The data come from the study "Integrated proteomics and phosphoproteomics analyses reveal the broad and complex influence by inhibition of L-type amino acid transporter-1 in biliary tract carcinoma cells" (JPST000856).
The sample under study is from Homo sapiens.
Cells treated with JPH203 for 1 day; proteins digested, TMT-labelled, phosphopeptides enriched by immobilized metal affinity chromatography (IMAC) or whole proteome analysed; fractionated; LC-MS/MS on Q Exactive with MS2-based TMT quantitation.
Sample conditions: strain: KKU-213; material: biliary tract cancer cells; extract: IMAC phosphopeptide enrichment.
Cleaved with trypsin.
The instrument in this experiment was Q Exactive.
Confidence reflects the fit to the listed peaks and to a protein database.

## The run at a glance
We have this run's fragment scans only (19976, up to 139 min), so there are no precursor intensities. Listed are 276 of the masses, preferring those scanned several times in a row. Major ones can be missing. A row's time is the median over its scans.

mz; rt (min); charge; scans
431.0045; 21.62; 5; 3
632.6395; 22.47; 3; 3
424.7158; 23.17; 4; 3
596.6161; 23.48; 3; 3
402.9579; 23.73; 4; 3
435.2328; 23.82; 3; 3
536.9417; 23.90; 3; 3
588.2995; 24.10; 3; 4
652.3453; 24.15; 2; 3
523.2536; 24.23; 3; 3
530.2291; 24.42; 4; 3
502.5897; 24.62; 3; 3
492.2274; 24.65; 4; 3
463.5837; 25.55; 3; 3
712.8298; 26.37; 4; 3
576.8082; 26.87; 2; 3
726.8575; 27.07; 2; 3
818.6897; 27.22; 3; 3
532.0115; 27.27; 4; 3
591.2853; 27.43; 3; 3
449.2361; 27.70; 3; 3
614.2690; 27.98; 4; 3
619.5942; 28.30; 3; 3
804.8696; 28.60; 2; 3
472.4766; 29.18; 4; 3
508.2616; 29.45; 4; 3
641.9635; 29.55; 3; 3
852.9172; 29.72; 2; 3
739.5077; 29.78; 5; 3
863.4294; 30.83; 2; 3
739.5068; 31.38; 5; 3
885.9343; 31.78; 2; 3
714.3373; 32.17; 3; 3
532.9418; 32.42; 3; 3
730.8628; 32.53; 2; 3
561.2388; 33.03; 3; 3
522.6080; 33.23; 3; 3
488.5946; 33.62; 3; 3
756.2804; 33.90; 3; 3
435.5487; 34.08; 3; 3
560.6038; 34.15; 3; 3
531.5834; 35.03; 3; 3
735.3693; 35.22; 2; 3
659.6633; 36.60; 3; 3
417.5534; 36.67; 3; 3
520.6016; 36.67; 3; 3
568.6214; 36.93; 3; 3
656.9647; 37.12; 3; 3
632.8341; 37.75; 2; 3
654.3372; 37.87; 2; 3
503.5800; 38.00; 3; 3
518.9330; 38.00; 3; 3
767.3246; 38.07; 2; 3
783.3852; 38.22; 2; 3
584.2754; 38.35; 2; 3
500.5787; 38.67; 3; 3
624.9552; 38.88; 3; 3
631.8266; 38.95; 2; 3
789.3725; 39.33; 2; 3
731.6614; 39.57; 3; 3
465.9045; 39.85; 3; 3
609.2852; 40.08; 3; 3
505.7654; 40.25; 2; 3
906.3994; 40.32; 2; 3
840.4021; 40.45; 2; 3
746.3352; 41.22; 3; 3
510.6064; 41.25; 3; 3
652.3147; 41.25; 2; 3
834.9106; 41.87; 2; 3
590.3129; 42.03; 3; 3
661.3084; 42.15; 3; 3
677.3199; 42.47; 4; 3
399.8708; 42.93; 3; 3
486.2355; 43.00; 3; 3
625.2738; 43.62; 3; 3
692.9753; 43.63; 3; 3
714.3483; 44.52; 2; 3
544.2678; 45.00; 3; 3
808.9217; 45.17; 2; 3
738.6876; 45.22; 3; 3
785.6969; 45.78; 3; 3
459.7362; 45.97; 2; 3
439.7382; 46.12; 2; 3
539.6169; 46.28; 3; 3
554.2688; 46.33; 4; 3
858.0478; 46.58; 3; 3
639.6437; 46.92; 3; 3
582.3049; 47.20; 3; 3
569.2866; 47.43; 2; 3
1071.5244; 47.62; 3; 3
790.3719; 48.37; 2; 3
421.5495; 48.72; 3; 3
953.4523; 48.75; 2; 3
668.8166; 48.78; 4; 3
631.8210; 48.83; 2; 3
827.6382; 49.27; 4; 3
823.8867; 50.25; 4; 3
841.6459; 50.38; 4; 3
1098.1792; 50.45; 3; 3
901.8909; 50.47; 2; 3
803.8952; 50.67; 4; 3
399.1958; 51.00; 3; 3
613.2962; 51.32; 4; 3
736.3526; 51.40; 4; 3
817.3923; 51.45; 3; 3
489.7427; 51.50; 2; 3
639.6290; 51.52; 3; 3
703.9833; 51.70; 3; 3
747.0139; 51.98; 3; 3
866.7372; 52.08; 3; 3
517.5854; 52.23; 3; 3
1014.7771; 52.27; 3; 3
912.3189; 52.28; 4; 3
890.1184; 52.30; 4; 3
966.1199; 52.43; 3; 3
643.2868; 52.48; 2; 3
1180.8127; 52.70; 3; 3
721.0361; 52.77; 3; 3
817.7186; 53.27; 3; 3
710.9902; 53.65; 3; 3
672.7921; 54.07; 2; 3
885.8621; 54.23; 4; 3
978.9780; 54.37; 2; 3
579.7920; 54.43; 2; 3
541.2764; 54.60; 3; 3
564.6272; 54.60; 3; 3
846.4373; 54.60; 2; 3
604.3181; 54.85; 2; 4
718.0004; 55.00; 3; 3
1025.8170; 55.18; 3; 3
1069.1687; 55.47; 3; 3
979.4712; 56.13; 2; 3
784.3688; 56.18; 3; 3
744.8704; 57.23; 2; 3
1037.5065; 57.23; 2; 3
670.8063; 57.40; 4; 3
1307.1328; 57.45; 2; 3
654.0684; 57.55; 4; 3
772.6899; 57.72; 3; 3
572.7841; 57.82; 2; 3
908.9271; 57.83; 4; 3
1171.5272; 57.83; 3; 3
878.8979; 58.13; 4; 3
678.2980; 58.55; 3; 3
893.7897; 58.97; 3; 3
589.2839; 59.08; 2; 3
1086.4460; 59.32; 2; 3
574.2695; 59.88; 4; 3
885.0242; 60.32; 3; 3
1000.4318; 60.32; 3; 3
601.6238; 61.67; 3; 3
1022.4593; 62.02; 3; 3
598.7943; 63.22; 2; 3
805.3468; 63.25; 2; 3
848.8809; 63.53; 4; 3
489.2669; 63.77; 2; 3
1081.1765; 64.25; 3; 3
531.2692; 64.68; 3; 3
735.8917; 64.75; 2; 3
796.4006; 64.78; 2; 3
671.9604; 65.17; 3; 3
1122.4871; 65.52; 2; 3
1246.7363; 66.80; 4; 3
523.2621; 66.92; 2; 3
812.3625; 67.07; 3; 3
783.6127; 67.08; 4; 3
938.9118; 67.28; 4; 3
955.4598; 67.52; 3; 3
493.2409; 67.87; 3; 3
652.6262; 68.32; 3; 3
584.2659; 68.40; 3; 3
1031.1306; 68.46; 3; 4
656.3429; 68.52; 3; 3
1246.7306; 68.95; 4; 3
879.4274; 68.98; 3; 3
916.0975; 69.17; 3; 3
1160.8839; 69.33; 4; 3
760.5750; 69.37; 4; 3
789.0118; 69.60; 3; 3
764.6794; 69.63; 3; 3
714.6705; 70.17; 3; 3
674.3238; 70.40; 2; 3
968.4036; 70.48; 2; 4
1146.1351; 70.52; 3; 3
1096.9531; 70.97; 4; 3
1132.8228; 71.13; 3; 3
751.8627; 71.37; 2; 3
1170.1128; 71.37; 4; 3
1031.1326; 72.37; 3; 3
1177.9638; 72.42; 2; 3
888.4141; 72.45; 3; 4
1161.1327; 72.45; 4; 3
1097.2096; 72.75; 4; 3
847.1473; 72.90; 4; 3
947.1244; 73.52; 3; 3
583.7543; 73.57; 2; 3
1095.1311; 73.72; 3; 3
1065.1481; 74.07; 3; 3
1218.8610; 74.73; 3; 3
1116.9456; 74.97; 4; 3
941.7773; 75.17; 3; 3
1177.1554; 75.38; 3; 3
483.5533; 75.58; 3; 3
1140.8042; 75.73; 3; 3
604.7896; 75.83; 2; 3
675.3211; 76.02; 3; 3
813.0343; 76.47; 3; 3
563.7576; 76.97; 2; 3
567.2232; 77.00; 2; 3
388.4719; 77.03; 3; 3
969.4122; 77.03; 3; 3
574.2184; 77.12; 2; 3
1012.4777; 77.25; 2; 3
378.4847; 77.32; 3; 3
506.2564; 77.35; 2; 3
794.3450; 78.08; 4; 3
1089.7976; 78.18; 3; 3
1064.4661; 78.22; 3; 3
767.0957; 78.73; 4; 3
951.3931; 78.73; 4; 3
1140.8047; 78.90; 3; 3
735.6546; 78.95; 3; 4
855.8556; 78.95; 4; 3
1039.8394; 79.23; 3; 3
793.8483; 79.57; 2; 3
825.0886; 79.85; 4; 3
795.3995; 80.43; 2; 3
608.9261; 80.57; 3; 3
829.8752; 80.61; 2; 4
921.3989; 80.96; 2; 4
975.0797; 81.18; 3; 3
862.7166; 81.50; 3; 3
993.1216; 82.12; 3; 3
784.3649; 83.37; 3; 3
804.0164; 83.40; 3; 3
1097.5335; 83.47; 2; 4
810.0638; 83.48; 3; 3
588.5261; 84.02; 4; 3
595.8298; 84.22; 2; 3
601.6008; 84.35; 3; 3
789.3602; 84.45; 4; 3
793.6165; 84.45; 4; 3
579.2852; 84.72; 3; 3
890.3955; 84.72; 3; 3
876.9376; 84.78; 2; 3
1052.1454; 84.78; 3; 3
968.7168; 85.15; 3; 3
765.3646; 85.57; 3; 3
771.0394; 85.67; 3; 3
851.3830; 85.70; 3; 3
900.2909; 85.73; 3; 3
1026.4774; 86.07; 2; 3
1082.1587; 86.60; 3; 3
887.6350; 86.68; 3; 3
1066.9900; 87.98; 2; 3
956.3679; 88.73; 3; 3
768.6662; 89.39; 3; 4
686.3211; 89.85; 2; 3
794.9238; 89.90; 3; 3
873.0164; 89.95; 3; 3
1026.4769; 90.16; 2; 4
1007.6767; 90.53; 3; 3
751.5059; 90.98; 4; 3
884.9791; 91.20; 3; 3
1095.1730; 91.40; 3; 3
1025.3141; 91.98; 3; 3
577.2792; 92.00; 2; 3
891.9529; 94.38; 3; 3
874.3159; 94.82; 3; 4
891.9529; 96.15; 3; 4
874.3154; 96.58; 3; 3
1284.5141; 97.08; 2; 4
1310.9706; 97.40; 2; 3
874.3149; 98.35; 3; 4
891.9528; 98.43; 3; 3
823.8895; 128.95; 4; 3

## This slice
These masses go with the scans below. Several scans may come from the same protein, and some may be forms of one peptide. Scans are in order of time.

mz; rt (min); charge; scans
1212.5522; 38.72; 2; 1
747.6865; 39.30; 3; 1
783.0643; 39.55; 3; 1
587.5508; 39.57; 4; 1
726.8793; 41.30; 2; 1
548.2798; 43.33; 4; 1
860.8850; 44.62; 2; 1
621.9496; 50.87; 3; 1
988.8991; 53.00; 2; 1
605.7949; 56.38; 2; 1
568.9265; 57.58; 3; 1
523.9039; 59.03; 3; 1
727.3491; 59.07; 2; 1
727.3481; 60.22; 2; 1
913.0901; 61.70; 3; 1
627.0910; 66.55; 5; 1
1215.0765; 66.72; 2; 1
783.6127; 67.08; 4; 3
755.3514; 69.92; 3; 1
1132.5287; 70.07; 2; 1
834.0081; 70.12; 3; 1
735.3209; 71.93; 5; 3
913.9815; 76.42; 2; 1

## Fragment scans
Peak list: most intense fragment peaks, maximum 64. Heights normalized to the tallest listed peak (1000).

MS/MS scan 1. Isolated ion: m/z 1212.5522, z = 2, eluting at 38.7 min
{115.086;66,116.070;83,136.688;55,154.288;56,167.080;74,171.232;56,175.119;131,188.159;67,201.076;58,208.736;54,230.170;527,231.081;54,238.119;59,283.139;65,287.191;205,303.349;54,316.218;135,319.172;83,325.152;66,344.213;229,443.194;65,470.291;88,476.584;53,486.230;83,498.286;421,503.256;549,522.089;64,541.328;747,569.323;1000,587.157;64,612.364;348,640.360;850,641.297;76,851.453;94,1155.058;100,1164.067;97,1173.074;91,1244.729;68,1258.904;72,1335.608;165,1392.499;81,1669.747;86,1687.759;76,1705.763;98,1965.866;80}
Candidate peptides:
1. (tmt)-GGPGAAPGGAS(ph)PASSSSAASSPSSGR: probable, 90%
Identified fragments:
- 175.12: y1
- 319.17: y3
- 503.26: y5
- 1335.61: y15
- 287.19: b1
- 344.21: b2
- 498.29: b4
- 569.32: b5
- 640.36: b6
- 851.45: b9
- 486.23: y5-NH3
- 316.22: a2
- 470.29: a4
- 541.33: a5
- 612.36: a6
- 283.14: internal GPGA
- 230.17: whole tag

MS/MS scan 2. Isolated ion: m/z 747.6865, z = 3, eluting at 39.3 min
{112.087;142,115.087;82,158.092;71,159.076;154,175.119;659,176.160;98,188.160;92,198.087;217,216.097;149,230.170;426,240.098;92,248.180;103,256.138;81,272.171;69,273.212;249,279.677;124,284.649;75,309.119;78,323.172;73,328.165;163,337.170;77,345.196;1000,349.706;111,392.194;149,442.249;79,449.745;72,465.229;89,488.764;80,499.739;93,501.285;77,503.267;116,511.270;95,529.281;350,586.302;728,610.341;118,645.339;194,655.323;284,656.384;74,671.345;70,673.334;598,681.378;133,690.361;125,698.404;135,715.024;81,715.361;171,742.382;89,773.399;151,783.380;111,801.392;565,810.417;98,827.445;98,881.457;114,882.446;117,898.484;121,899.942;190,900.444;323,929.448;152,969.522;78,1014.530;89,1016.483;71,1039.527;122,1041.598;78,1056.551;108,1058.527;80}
Candidate peptides:
1. (tmt)-DPSGSQQSASAAEAS(ph)GGLRR: secure, 99%
Identified fragments:
- 175.12: y1
- 279.68: y5^2
- 345.20: b1
- 442.25: b2
- 529.28: b3
- 586.30: b4
- 673.33: b5
- 801.39: b6
- 929.45: b7
- 1016.48: b8
- 158.09: y1-NH3
- 698.40: y7-H3PO4
- 349.71: y7-H3PO4^2
- 827.45: y8-H3PO4
- 898.48: y9-H3PO4
- 449.75: y9-H3PO4^2
- 969.52: y10-H3PO4
- 1056.55: y11-H3PO4
- 899.94: y19-H3PO4^2
- 511.27: b3-H2O
- 655.32: b5-H2O
- 783.38: b6-H2O
- 501.29: a3
- 645.34: a5
- 773.40: a6
- 715.02: p-H3PO4^3
- 159.08: internal SA
- 198.09: internal SQ-H2O
- 216.10: internal SQ
- 112.09: R-NH3 immonium
- 230.17: whole tag
- 715.36: p-H3PO4^3 isotope
- 900.44: y19-H3PO4^2 isotope

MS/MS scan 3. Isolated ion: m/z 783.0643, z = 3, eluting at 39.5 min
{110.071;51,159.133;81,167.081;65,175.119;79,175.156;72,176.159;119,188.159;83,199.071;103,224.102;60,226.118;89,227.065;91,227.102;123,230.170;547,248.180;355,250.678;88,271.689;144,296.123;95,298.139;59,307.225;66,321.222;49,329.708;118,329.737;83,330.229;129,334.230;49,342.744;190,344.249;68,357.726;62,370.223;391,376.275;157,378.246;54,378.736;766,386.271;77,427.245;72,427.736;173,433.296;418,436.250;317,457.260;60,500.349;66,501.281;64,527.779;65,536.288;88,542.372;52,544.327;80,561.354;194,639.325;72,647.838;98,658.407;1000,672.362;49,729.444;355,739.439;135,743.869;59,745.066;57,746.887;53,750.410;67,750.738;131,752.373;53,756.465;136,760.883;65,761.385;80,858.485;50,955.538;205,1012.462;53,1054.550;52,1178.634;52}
Candidate peptides:
1. (tmt)-RRVN(deam)DAEPGS(ph)PEAPQGK(tmt): probable, 90%
Identified fragments:
- 376.28: y1
- 433.30: y2
- 561.35: y3
- 658.41: y4
- 329.71: y4^2
- 729.44: y5
- 858.49: y6
- 955.54: y7
- 386.27: b1
- 542.37: b2
- 271.69: b2^2
- 321.22: b3^2
- 756.47: b4
- 378.74: b4^2
- 436.25: b5^2
- 536.29: b7^2
- 544.33: y3-NH3
- 1178.63: y10-H3PO4
- 739.44: b4-NH3
- 370.22: b4-NH3^2
- 427.25: b5-H2O^2
- 427.74: b5-NH3^2
- 1054.55: b7-NH3
- 527.78: b7-NH3^2
- 647.84: b10-H3PO4^2
- 760.88: b12-H3PO4^2
- 750.41: p-H3PO4^3
- 226.12: internal PQ
- 227.10: internal EP
- 298.14: internal AEP
- 230.17: whole tag
- 750.74: p-H3PO4^3 isotope
- 761.39: b12-H3PO4^2 isotope

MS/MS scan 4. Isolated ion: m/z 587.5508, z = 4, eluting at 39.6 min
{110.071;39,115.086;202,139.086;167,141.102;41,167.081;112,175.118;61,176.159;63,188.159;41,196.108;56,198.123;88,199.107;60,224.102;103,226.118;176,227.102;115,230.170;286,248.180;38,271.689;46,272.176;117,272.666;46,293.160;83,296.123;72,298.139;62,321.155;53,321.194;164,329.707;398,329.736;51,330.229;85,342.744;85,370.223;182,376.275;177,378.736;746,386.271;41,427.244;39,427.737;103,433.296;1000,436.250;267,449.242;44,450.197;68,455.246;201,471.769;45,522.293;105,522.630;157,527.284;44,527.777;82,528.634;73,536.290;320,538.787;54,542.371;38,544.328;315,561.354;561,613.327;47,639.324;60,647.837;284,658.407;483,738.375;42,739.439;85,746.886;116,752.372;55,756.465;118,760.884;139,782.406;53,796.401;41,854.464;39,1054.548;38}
The same neutral mass as scan 3, in a different charge state and at about the same time. The peaks in common include that scan's b4^2, b5^2, b7^2, y1, y2, y3, y4 and y4^2.
Candidate peptides:
1. (tmt)-RRVN(deam)DAEPGS(ph)PEAPQGK(tmt): favoured, 70%
Identified fragments:
- 376.28: y1
- 433.30: y2
- 561.35: y3
- 658.41: y4
- 329.71: y4^2
- 386.27: b1
- 542.37: b2
- 271.69: b2^2
- 756.47: b4
- 378.74: b4^2
- 436.25: b5^2
- 471.77: b6^2
- 536.29: b7^2
- 613.33: b9^2
- 544.33: y3-NH3
- 272.67: y3-NH3^2
- 321.19: y4-NH3^2
- 739.44: b4-NH3
- 370.22: b4-NH3^2
- 854.46: b5-NH3
- 427.24: b5-H2O^2
- 427.74: b5-NH3^2
- 1054.55: b7-NH3
- 527.28: b7-H2O^2
- 527.78: b7-NH3^2
- 647.84: b10-H3PO4^2
- 760.88: b12-H3PO4^2
- 796.40: b13-H3PO4^2
- 198.12: internal PQ-CO
- 199.11: internal EP-CO
- 226.12: internal PQ
- 227.10: internal EP
- 298.14: internal AEP
- 230.17: whole tag

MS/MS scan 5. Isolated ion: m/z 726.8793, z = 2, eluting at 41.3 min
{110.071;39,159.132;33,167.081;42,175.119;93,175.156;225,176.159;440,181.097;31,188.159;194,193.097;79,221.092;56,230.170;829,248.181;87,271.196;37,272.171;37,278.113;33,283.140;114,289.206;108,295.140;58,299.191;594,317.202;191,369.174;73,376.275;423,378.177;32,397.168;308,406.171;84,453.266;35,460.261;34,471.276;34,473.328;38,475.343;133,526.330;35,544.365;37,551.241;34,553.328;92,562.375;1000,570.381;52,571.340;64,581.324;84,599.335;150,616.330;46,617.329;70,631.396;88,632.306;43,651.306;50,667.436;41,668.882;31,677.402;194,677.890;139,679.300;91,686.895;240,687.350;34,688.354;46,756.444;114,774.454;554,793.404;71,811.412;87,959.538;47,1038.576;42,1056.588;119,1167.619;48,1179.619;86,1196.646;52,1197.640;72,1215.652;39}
Candidate peptides:
1. (tmt)-S(ph)VT(ph)LTSVK(tmt): uncertain, 40%
2. (tmt)-S(ph)VTLT(ph)SVK(tmt): outside chance, 35%
3. (tmt)-SVT(ph)LT(ph)SVK(tmt): outside chance, 15%
Identified fragments, taking the likeliest candidate:
- 376.28: y1
- 475.34: y2
- 562.38: y3
- 1056.59: y7
- 397.17: b1
- 544.37: y3-H2O
- 1038.58: y7-H2O
- 793.40: b5-H3PO4
- 369.17: a1
- 677.89: p-H3PO4^2
- 230.17: whole tag

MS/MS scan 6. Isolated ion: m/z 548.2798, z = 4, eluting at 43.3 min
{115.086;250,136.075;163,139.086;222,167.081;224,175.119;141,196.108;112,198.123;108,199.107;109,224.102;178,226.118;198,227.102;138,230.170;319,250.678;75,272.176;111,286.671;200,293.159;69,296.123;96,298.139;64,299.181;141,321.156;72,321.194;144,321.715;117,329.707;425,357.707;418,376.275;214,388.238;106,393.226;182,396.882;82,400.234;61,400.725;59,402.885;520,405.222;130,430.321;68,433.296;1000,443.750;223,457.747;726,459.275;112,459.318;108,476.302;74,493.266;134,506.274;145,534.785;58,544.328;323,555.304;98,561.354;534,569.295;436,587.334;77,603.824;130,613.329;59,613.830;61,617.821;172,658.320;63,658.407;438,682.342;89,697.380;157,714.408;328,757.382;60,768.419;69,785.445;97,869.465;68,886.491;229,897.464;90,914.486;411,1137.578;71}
Compared with scan 3, the neutral mass is about 157.08 Da lighter. Recurring here: that scan's y1, y2, y3, y4 and y4^2. Shifted by that mass, divided by the ion's charge: scan 3's b5^2 to 357.71 (b4^2 here), b7^2 to 457.75 (b6^2 here).
Candidate peptides:
1. (tmt)-RVNDAEPGS(ph)PEAPQGK(tmt): secure, 99%
Identified fragments:
- 376.28: y1
- 433.30: y2
- 561.35: y3
- 658.41: y4
- 329.71: y4^2
- 714.41: b4
- 357.71: b4^2
- 785.45: b5
- 393.23: b5^2
- 914.49: b6
- 457.75: b6^2
- 506.27: b7^2
- 534.79: b8^2
- 544.33: y3-NH3
- 321.19: y4-NH3^2
- 697.38: b4-NH3
- 768.42: b5-NH3
- 897.46: b6-NH3
- 1137.58: b9-H3PO4
- 569.30: b9-H3PO4^2
- 617.82: b10-H3PO4^2
- 682.34: b11-H3PO4^2
- 886.49: a6
- 198.12: internal PQ-CO
- 199.11: internal EP-CO
- 226.12: internal PQ
- 227.10: internal EP
- 298.14: internal AEP
- 230.17: whole tag

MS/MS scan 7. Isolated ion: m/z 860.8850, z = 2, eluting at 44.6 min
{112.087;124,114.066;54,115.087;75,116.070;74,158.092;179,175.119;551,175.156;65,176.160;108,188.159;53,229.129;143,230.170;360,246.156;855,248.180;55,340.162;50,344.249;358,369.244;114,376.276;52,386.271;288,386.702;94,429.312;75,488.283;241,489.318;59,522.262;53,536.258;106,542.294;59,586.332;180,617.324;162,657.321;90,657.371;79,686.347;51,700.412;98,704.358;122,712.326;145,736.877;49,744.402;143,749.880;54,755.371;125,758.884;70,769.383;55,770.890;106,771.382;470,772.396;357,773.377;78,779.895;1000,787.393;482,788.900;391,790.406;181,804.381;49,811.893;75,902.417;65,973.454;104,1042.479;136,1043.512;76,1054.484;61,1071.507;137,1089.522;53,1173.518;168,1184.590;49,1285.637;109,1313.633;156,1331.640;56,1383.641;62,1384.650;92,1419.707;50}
Candidate peptides:
1. (tmt)-RMS(ph)ADM(ox)SEIEAR: favoured, 75%
2. (tmt)-RMSADM(ox)S(ph)EIEAR: outside chance, 25%
Identified fragments, taking the likeliest candidate:
- 175.12: y1
- 246.16: y2
- 488.28: y4
- 617.32: y5
- 704.36: y6
- 386.27: b1
- 158.09: y1-NH3
- 229.13: y2-NH3
- 686.35: y6-H2O
- 787.39: y7-CH4SO
- 902.42: y8-CH4SO
- 973.45: y9-CH4SO
- 586.33: b3-H3PO4
- 657.37: b4-H3PO4
- 772.40: b5-H3PO4
- 489.32: a2
- 811.89: p-H3PO4^2
- 112.09: R-NH3 immonium
- 230.17: whole tag

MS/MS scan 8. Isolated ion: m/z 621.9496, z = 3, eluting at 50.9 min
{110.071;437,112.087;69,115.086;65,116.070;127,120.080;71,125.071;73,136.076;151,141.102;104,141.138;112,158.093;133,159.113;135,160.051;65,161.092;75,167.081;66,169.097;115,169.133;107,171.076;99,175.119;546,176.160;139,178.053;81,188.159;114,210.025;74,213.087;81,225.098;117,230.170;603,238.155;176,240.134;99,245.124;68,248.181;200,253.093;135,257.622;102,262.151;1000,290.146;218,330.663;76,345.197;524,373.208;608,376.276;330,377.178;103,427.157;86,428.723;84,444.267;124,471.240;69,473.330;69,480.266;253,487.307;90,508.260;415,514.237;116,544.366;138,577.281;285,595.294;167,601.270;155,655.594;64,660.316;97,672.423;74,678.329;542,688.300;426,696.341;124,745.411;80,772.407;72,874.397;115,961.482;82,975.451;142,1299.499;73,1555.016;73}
Candidate peptides:
1. (tmt)-DYSTLT(ph)SVSSHDSR: favoured, 65%
2. (tmt)-DYST(ph)LTSVSSHDSR: outside chance, 20%
3. (tmt)-DYS(ph)TLTSVSSHDSR: outside chance, 10%
Identified fragments, taking the likeliest candidate:
- 175.12: y1
- 262.15: y2
- 377.18: y3
- 514.24: y4
- 257.62: y4^2
- 601.27: y5
- 688.30: y6
- 874.40: y8
- 345.20: b1
- 508.26: b2
- 595.29: b3
- 696.34: b4
- 158.09: y1-NH3
- 245.12: y2-NH3
- 577.28: b3-H2O
- 678.33: b4-H2O
- 480.27: a2
- 225.10: internal SH
- 253.09: internal HD
- 427.16: internal SSHD
- 110.07: H immonium
- 112.09: R-NH3 immonium
- 136.08: Y immonium
- 230.17: whole tag

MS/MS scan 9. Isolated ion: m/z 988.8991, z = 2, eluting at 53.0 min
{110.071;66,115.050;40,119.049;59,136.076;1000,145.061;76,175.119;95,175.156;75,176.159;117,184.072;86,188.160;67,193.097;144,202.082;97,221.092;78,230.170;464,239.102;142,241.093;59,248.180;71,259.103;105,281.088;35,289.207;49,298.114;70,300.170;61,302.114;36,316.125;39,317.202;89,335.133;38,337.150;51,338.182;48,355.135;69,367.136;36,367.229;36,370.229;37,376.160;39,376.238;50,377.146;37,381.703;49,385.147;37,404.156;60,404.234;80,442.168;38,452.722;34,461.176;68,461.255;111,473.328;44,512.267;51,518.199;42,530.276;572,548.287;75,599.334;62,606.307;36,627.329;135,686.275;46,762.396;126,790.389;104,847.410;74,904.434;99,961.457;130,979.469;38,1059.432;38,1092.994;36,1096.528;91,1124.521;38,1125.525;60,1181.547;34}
Candidate peptides:
1. (tmt)-SSGS(ph)PYGGGYGSGGGSGGYG: probable, 85%
Identified fragments:
- 239.10: y2
- 317.20: b1
- 404.23: b2
- 461.26: b3
- 1059.43: b9
- 221.09: y2-H2O
- 335.13: y4-H2O
- 530.28: b4-H3PO4
- 627.33: b5-H3PO4
- 790.39: b6-H3PO4
- 847.41: b7-H3PO4
- 904.43: b8-H3PO4
- 961.46: b9-H3PO4
- 1124.52: b10-H3PO4
- 1181.55: b11-H3PO4
- 289.21: a1
- 376.24: a2
- 115.05: internal GG
- 145.06: internal SG
- 184.07: internal GSG-H2O
- 202.08: internal GSG
- 259.10: internal GSGG
- 136.08: Y immonium
- 230.17: whole tag

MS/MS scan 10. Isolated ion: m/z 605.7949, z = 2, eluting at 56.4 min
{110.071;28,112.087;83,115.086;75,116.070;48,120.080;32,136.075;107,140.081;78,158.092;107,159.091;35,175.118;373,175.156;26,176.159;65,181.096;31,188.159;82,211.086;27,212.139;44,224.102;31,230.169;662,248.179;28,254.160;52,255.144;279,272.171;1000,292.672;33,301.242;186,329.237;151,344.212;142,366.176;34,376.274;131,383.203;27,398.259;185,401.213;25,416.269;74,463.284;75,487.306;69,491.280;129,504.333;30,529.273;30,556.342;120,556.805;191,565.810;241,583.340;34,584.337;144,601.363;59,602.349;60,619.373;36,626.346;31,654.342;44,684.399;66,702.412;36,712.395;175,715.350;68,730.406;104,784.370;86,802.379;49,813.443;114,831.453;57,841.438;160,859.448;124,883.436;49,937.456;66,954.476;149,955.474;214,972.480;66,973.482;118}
Candidate peptides:
1. (tmt)-VS(ph)WQEPR: secure, 99%
Identified fragments:
- 175.12: y1
- 272.17: y2
- 401.21: y3
- 529.27: y4
- 715.35: y5
- 329.24: b1
- 158.09: y1-NH3
- 254.16: y2-H2O
- 255.14: y2-NH3
- 383.20: y3-H2O
- 784.37: y6-H3PO4
- 398.26: b2-H3PO4
- 584.34: b3-H3PO4
- 712.40: b4-H3PO4
- 841.44: b5-H3PO4
- 301.24: a1
- 556.81: p-H3PO4^2
- 112.09: R-NH3 immonium
- 159.09: W immonium
- 230.17: whole tag

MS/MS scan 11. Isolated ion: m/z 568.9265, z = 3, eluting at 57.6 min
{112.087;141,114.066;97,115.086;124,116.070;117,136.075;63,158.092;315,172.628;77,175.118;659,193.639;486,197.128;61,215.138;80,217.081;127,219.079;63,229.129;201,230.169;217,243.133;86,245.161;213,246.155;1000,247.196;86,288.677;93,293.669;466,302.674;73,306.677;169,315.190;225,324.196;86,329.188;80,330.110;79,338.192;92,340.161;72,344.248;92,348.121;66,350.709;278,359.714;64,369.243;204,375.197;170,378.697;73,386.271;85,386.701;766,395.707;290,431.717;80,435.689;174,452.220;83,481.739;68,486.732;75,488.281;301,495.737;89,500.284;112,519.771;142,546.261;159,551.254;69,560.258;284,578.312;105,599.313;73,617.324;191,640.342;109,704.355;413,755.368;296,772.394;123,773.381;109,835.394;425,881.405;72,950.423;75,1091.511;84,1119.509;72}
Candidate peptides:
1. (tmt)-RMS(ph)ADMSEIEAR: secure, 99%
Identified fragments:
- 175.12: y1
- 246.16: y2
- 375.20: y3
- 488.28: y4
- 617.32: y5
- 704.36: y6
- 835.39: y7
- 950.42: y8
- 386.27: b1
- 193.64: b1^2
- 435.69: b5^2
- 158.09: y1-NH3
- 229.13: y2-NH3
- 599.31: y5-H2O
- 500.28: b2-NH3
- 293.67: b3-H3PO4^2
- 329.19: b4-H3PO4^2
- 772.39: b5-H3PO4
- 386.70: b5-H3PO4^2
- 452.22: b6-H3PO4^2
- 495.74: b7-H3PO4^2
- 1119.51: b8-H3PO4
- 560.26: b8-H3PO4^2
- 215.14: internal EI-CO
- 217.08: internal SE
- 219.08: internal MS
- 243.13: internal EI
- 330.11: internal MSE-H2O
- 348.12: internal MSE
- 112.09: R-NH3 immonium
- 230.17: whole tag

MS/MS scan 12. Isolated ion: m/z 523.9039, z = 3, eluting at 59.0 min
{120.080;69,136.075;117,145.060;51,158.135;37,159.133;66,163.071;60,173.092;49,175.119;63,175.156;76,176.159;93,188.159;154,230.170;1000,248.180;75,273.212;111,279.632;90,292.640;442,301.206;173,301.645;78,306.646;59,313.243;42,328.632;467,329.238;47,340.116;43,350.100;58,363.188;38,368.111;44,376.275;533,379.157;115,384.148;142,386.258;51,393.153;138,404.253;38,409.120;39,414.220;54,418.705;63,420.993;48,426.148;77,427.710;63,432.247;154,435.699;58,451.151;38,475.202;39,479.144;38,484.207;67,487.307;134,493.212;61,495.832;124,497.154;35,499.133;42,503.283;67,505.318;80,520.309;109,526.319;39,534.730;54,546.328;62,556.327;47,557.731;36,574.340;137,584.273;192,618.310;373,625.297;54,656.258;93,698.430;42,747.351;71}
Candidate peptides: no reliable match

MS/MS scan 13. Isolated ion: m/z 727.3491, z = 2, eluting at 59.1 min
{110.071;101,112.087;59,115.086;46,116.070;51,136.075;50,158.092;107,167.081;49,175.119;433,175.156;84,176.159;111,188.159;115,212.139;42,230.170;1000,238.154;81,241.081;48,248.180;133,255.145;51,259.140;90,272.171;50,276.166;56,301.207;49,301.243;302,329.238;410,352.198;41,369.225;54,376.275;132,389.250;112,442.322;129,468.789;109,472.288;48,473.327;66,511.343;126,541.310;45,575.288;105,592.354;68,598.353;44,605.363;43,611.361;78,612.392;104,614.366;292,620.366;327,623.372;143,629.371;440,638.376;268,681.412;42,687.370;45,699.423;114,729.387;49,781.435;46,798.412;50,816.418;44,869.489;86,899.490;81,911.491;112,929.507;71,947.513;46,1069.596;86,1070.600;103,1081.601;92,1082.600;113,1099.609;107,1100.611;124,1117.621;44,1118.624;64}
Candidate peptides:
1. (tmt)-VLS(ph)TSST(ph)LTR: favoured, 70%
2. (tmt)-VLS(ph)TSS(ph)TLTR: outside chance, 15%
3. (tmt)-VLST(ph)SST(ph)LTR: outside chance, 5%
Identified fragments, taking the likeliest candidate:
- 175.12: y1
- 276.17: y2
- 389.25: y3
- 329.24: b1
- 442.32: b2
- 158.09: y1-NH3
- 259.14: y2-NH3
- 472.29: y4-H3PO4
- 511.34: b3-H3PO4
- 612.39: b4-H3PO4
- 699.42: b5-H3PO4
- 301.24: a1
- 112.09: R-NH3 immonium
- 230.17: whole tag

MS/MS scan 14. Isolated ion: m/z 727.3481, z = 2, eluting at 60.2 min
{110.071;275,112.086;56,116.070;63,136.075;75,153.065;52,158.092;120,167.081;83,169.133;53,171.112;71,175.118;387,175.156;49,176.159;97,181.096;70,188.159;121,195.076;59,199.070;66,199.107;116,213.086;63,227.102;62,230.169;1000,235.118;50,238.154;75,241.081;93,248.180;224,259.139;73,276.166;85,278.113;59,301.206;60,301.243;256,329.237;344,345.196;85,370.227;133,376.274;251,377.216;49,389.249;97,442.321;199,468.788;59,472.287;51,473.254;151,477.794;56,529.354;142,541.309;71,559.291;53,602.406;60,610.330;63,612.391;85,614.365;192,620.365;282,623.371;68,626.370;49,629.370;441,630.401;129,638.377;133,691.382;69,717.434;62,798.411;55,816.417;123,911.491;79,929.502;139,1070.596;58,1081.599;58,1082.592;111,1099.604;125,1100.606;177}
Candidate peptides:
1. (tmt)-VLSTSS(ph)T(ph)LTR: probable, 90%
2. (tmt)-VLSTS(ph)ST(ph)LTR: outside chance, 5%
Identified fragments, taking the likeliest candidate:
- 175.12: y1
- 276.17: y2
- 389.25: y3
- 329.24: b1
- 442.32: b2
- 529.35: b3
- 630.40: b4
- 717.43: b5
- 158.09: y1-NH3
- 259.14: y2-NH3
- 472.29: y4-H3PO4
- 612.39: b4-H2O
- 301.24: a1
- 602.41: a4
- 112.09: R-NH3 immonium
- 230.17: whole tag

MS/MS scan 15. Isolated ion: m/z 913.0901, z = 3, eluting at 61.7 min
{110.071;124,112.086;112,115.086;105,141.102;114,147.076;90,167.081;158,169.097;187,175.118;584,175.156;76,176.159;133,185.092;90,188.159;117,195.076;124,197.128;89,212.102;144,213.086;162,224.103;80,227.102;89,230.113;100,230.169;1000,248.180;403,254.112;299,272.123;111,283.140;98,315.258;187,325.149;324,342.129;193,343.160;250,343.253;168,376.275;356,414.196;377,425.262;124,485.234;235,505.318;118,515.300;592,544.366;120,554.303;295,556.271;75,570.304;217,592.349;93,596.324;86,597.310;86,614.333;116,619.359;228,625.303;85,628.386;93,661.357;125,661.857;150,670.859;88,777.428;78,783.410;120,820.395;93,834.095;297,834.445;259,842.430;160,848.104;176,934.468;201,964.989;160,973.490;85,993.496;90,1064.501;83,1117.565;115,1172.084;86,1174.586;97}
Candidate peptides:
1. (tmt)-LGDLGGGS(ph)RDLS(ph)PEPAPDEGPRR: probable, 90%
Identified fragments:
- 175.12: y1
- 614.33: y5
- 343.25: b1
- 515.30: b3
- 628.39: b4
- 596.32: y5-H2O
- 597.31: y5-NH3
- 570.30: b10-H3PO4^2
- 315.26: a1
- 112.09: R-NH3 immonium
- 230.17: whole tag

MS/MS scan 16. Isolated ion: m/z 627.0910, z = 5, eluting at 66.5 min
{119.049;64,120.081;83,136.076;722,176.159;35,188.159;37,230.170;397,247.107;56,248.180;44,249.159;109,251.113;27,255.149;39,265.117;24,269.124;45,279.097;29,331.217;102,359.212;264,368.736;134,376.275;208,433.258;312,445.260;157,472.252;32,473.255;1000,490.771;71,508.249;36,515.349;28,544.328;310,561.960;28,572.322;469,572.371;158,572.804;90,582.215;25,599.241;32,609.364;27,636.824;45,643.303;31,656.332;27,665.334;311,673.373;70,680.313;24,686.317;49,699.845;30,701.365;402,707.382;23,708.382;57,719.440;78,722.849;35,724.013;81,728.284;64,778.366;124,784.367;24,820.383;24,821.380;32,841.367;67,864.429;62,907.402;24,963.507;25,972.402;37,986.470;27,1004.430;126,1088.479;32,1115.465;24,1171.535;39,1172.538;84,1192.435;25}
Candidate peptides:
1. (tmt)-ENVEYIEREES(ph)DGEYDEFGRK(tmt): secure, 98%
Identified fragments:
- 376.28: y1
- 368.74: y4^2
- 433.26: y5^2
- 490.77: y6^2
- 636.82: y8^2
- 665.33: y9^2
- 722.85: y10^2
- 359.21: b1
- 473.26: b2
- 572.32: b3
- 701.37: b4
- 864.43: b5
- 515.35: y2-NH3
- 572.37: y3-NH3
- 719.44: y4-NH3
- 963.51: y6-NH3
- 656.33: y9-H2O^2
- 1004.43: y14-H2O^2
- 331.22: a1
- 445.26: a2
- 544.33: a3
- 673.37: a4
- 279.10: internal YD
- 120.08: F immonium
- 136.08: Y immonium
- 230.17: whole tag

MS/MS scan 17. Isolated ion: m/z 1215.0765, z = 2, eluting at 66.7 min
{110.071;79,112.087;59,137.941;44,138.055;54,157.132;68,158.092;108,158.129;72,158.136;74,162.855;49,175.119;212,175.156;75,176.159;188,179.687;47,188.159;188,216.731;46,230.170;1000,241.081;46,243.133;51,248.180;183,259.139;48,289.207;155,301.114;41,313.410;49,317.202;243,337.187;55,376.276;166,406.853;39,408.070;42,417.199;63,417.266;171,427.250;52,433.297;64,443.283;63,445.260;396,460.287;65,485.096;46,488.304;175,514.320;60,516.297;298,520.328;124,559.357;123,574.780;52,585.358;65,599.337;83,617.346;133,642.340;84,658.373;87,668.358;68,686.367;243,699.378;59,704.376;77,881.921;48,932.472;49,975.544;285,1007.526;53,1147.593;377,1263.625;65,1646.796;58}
Candidate peptides:
1. (tmt)-SQATSPGQT(ph)N(deam)GDSSLEVLATR: favoured, 80%
2. (tmt)-SQATSPGQT(ph)NGDSSLEVLATR at M+1: outside chance, 5%
Identified fragments, taking the likeliest candidate:
- 175.12: y1
- 460.29: y4
- 559.36: y5
- 975.54: y9
- 1147.59: y11
- 317.20: b1
- 445.26: b2
- 516.30: b3
- 617.35: b4
- 704.38: b5
- 158.09: y1-NH3
- 259.14: y2-NH3
- 427.25: b2-H2O
- 599.34: b4-H2O
- 686.37: b5-H2O
- 289.21: a1
- 417.27: a2
- 488.30: a3
- 243.13: internal LE
- 417.20: internal SSLE
- 112.09: R-NH3 immonium
- 230.17: whole tag

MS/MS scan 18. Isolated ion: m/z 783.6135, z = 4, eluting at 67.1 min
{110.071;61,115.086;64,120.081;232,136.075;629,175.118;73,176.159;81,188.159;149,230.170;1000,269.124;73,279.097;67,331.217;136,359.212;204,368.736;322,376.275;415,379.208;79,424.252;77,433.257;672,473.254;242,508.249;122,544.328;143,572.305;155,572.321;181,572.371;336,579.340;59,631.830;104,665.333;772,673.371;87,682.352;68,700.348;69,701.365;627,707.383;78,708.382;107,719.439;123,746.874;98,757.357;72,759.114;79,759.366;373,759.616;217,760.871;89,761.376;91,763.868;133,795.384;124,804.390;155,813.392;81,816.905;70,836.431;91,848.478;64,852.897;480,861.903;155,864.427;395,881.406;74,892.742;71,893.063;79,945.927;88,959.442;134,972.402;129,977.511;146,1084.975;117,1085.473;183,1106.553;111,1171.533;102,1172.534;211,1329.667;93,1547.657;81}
The same neutral mass as scan 16, in a different charge state. The peaks in common include that scan's b2, b3, b4, b5, y1, y4^2, y5^2 and y9^2.
Candidate peptides:
1. (tmt)-ENVEYIEREES(ph)DGEYDEFGRK(tmt): secure, 99%
Identified fragments:
- 376.28: y1
- 368.74: y4^2
- 433.26: y5^2
- 572.31: y7^2
- 1329.67: y9
- 665.33: y9^2
- 359.21: b1
- 473.25: b2
- 572.32: b3
- 701.37: b4
- 864.43: b5
- 977.51: b6
- 1106.55: b7
- 631.83: b8^2
- 760.87: b10^2
- 572.37: y3-NH3
- 719.44: y4-NH3
- 848.48: y5-NH3
- 424.25: y5-H2O^2
- 757.36: y11-H3PO4^2
- 795.38: b11-H3PO4^2
- 852.90: b12-H3PO4^2
- 881.41: b13-H3PO4^2
- 945.93: b14-H3PO4^2
- 1084.98: b16-H3PO4^2
- 331.22: a1
- 544.33: a3
- 673.37: a4
- 836.43: a5
- 759.11: p-H3PO4^4
- 279.10: internal YD
- 120.08: F immonium
- 136.08: Y immonium
- 230.17: whole tag
- 761.38: b10^2 isotope
- 1085.47: b16-H3PO4^2 isotope

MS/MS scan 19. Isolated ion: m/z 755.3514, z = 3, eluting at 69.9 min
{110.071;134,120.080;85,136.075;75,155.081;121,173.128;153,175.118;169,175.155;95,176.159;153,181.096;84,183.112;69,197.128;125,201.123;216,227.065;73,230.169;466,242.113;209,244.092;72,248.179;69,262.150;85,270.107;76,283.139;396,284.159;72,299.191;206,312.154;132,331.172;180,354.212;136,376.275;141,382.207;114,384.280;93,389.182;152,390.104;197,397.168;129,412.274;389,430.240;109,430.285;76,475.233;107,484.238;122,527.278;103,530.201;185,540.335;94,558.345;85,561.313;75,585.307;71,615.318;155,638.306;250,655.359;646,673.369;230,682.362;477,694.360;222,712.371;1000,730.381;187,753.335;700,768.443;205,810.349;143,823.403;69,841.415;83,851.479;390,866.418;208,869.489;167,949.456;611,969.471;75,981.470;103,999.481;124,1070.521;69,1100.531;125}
Candidate peptides:
1. (tmt)-S(ph)IQDLTVTGTEPGQVS(ph)SR: probable, 90%
2. (tmt)-S(ph)IQDLTVTGTEPGQVSS(ph)R: outside chance, 10%
Identified fragments, taking the likeliest candidate:
- 175.12: y1
- 262.15: y2
- 810.35: y7
- 397.17: b1
- 638.31: b3
- 753.34: b4
- 866.42: b5
- 331.17: y3-H3PO4
- 430.24: y4-H3PO4
- 615.32: y6-H3PO4
- 712.37: y7-H3PO4
- 841.42: y8-H3PO4
- 999.48: y10-H3PO4
- 1100.53: y11-H3PO4
- 412.27: b2-H3PO4
- 540.34: b3-H3PO4
- 655.36: b4-H3PO4
- 768.44: b5-H3PO4
- 869.49: b6-H3PO4
- 949.46: b6-H2O
- 155.08: internal PG
- 173.13: internal TV-CO
- 183.11: internal TV-H2O
- 201.12: internal TV
- 244.09: internal QD
- 283.14: internal PGQ
- 382.21: internal PGQV
- 230.17: whole tag

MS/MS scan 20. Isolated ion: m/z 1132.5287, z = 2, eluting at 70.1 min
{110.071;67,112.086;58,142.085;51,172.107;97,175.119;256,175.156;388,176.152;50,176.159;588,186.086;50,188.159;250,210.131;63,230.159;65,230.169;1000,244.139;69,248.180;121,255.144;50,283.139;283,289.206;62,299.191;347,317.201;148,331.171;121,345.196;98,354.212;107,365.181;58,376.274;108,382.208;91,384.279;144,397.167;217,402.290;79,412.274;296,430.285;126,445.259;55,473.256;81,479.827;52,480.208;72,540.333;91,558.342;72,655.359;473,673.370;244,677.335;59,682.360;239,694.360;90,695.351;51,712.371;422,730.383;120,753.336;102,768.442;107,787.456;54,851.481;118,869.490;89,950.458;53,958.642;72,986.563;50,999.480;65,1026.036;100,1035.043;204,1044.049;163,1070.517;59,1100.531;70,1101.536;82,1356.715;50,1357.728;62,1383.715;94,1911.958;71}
Same neutral mass as scan 19, at another charge and at about the same time. A modification may sit on another residue here, which would move the fragments between the two sites. Shared peaks include scan 19's b1, b4 and y1.
Candidate peptides:
1. (tmt)-S(ph)IQDLTVTGTEPGQVSS(ph)R: probable, 85%
2. (tmt)-S(ph)IQDLTVTGTEPGQVS(ph)SR: outside chance, 5%
3. (tmt)-SIQDLT(ph)VTGTEPGQVSS(ph)R: outside chance, 5%
Identified fragments, taking the likeliest candidate:
- 175.12: y1
- 397.17: b1
- 753.34: b4
- 244.14: y2-H3PO4
- 331.17: y3-H3PO4
- 712.37: y7-H3PO4
- 999.48: y10-H3PO4
- 1100.53: y11-H3PO4
- 412.27: b2-H3PO4
- 540.33: b3-H3PO4
- 655.36: b4-H3PO4
- 768.44: b5-H3PO4
- 869.49: b6-H3PO4
- 950.46: b6-NH3
- 1356.72: b11-H3PO4
- 283.14: internal PGQ
- 382.21: internal PGQV
- 112.09: R-NH3 immonium
- 230.17: whole tag
- 1101.54: y11-H3PO4 isotope
- 1357.73: b11-H3PO4 isotope

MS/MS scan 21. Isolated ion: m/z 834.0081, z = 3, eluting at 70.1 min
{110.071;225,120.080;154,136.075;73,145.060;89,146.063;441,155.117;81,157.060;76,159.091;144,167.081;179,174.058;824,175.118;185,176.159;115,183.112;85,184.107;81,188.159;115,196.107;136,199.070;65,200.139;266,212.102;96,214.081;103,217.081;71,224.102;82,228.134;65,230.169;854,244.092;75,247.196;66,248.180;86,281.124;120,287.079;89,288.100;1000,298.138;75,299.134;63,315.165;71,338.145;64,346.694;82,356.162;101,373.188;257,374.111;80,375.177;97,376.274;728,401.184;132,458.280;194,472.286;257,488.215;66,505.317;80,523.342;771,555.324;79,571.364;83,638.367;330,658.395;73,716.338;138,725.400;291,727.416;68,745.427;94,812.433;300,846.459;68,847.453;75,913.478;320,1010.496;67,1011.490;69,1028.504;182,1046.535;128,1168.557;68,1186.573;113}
Candidate peptides:
1. (ac)-MNISGSSC(cam)GS(ph)PNSADTSSDFK(tmt): favoured, 70%
2. (ac)-MNISGS(ph)SC(cam)GSPNSADTSSDFK(tmt): outside chance, 10%
3. (ac)-MNISGSS(ph)C(cam)GSPNSADTSSDFK(tmt): outside chance, 10%
Identified fragments, taking the likeliest candidate:
- 376.27: y1
- 523.34: y2
- 638.37: y3
- 725.40: y4
- 812.43: y5
- 913.48: y6
- 1028.50: y7
- 1186.57: y9
- 174.06: b1
- 288.10: b2
- 401.18: b3
- 488.22: b4
- 1010.50: y7-H2O
- 1168.56: y9-H2O
- 146.06: a1
- 373.19: a3
- 145.06: internal SG
- 184.11: internal PN-CO
- 199.07: internal DT-H2O
- 200.14: internal NI-CO
- 212.10: internal PN
- 217.08: internal DT
- 228.13: internal NI
- 281.12: internal PNS-H2O
- 299.13: internal PNS
- 315.17: internal NIS
- 120.08: F immonium
- 230.17: whole tag

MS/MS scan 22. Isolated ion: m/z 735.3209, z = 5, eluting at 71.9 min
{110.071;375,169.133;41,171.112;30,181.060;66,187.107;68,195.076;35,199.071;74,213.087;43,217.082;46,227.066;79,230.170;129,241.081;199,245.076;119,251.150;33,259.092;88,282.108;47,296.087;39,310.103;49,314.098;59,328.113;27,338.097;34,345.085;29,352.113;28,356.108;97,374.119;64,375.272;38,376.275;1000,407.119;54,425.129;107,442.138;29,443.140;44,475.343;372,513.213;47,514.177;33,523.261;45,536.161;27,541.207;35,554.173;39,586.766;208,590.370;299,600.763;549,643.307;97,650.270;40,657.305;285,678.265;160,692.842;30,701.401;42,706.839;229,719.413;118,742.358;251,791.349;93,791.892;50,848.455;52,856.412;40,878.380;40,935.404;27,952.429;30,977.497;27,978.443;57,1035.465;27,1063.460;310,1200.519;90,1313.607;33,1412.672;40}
Candidate peptides: unassigned

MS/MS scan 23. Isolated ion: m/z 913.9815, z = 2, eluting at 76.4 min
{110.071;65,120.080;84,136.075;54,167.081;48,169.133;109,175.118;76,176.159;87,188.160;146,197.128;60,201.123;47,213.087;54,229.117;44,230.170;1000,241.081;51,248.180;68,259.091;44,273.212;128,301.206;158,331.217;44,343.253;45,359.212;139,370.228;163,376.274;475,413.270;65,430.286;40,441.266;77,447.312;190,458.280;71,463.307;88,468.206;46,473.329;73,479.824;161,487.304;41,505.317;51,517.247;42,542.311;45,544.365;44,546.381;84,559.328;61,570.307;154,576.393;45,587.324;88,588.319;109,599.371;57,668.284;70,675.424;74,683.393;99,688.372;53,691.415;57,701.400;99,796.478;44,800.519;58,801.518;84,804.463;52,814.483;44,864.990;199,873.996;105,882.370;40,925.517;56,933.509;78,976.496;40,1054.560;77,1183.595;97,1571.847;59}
Candidate peptides:
1. (tmt)-AS(ph)AELIEEEVAK(tmt): secure, 99%
Identified fragments:
- 376.27: y1
- 447.31: y2
- 546.38: y3
- 675.42: y4
- 804.46: y5
- 933.51: y6
- 301.21: b1
- 468.21: b2
- 668.28: b4
- 430.29: y2-NH3
- 370.23: b2-H3PO4
- 441.27: b3-H3PO4
- 570.31: b4-H3PO4
- 683.39: b5-H3PO4
- 796.48: b6-H3PO4
- 925.52: b7-H3PO4
- 1054.56: b8-H3PO4
- 1183.60: b9-H3PO4
- 273.21: a1
- 864.99: p-H3PO4^2
- 230.17: whole tag

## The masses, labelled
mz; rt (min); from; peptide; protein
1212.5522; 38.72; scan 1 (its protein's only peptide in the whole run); (tmt)-GGPGAAPGGAS(ph)PASSSSAASSPSSGR; KLF16 (rests on one peptide)
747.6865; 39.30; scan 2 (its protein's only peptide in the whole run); (tmt)-DPSGSQQSASAAEAS(ph)GGLRR; S1PR5 (rests on one peptide)
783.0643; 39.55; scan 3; (tmt)-RRVN(deam)DAEPGS(ph)PEAPQGK(tmt); DDX51
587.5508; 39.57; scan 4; (tmt)-RRVN(deam)DAEPGS(ph)PEAPQGK(tmt) (uncertain); DDX51, if the peptide is right
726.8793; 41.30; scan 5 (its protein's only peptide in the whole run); (tmt)-S(ph)VT(ph)LTSVK(tmt) (site uncertain); SORBS2 (or a close relative) (rests on one peptide)
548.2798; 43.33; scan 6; (tmt)-RVNDAEPGS(ph)PEAPQGK(tmt); DDX51
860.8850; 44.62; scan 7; (tmt)-RMS(ph)ADM(ox)SEIEAR (site uncertain); MAP3K7
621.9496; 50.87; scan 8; (tmt)-DYSTLT(ph)SVSSHDSR (site uncertain); ITGB4
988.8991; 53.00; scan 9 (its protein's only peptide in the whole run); (tmt)-SSGS(ph)PYGGGYGSGGGSGGYG; HNRNPA3 (rests on one peptide)
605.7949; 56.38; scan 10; (tmt)-VS(ph)WQEPR; ITGB4
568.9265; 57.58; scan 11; (tmt)-RMS(ph)ADMSEIEAR; MAP3K7
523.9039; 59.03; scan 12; unknown; -
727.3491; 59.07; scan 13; (tmt)-VLS(ph)TSST(ph)LTR (site uncertain); ITGB4
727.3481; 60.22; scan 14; (tmt)-VLSTSS(ph)T(ph)LTR (site uncertain); ITGB4
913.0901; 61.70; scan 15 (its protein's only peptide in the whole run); (tmt)-LGDLGGGS(ph)RDLS(ph)PEPAPDEGPRR; BAHD1 (rests on one peptide)
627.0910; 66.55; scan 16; (tmt)-ENVEYIEREES(ph)DGEYDEFGRK(tmt); ZRANB2
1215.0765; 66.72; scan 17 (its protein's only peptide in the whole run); (tmt)-SQATSPGQT(ph)N(deam)GDSSLEVLATR (uncertain); PDLIM2 (rests on one peptide)
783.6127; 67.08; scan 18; (tmt)-ENVEYIEREES(ph)DGEYDEFGRK(tmt); ZRANB2
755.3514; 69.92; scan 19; (tmt)-S(ph)IQDLTVTGTEPGQVS(ph)SR (site uncertain); MAP3K7
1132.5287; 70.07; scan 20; (tmt)-S(ph)IQDLTVTGTEPGQVSS(ph)R (site uncertain); MAP3K7
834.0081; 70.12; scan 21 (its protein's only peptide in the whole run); (ac)-MNISGSSC(cam)GS(ph)PNSADTSSDFK(tmt) (site uncertain); RBBP8 (rests on one peptide)
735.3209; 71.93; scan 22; unknown; -
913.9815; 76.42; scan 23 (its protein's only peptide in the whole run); (tmt)-AS(ph)AELIEEEVAK(tmt); HARS1 (rests on one peptide)

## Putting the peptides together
- Scans 3 and 6: 2 peptides of ATP-dependent RNA helicase DDX51 (DDX51, Q8N8A6). These scans cover residues 74-90 of its 666 residues. Scan 4 may belong here too.
- Scans 7, 11, 19 and 20: 2 peptides of Mitogen-activated protein kinase kinase kinase 7 (MAP3K7, O43318). These scans cover residues 387-398 and 439-456 of its 606 residues.
- Scans 8, 10, 13 and 14: 3 peptides of Integrin beta-4 (ITGB4, P16144). These scans cover residues 1481-1490, 1509-1522 and 1546-1552 of its 1822 residues.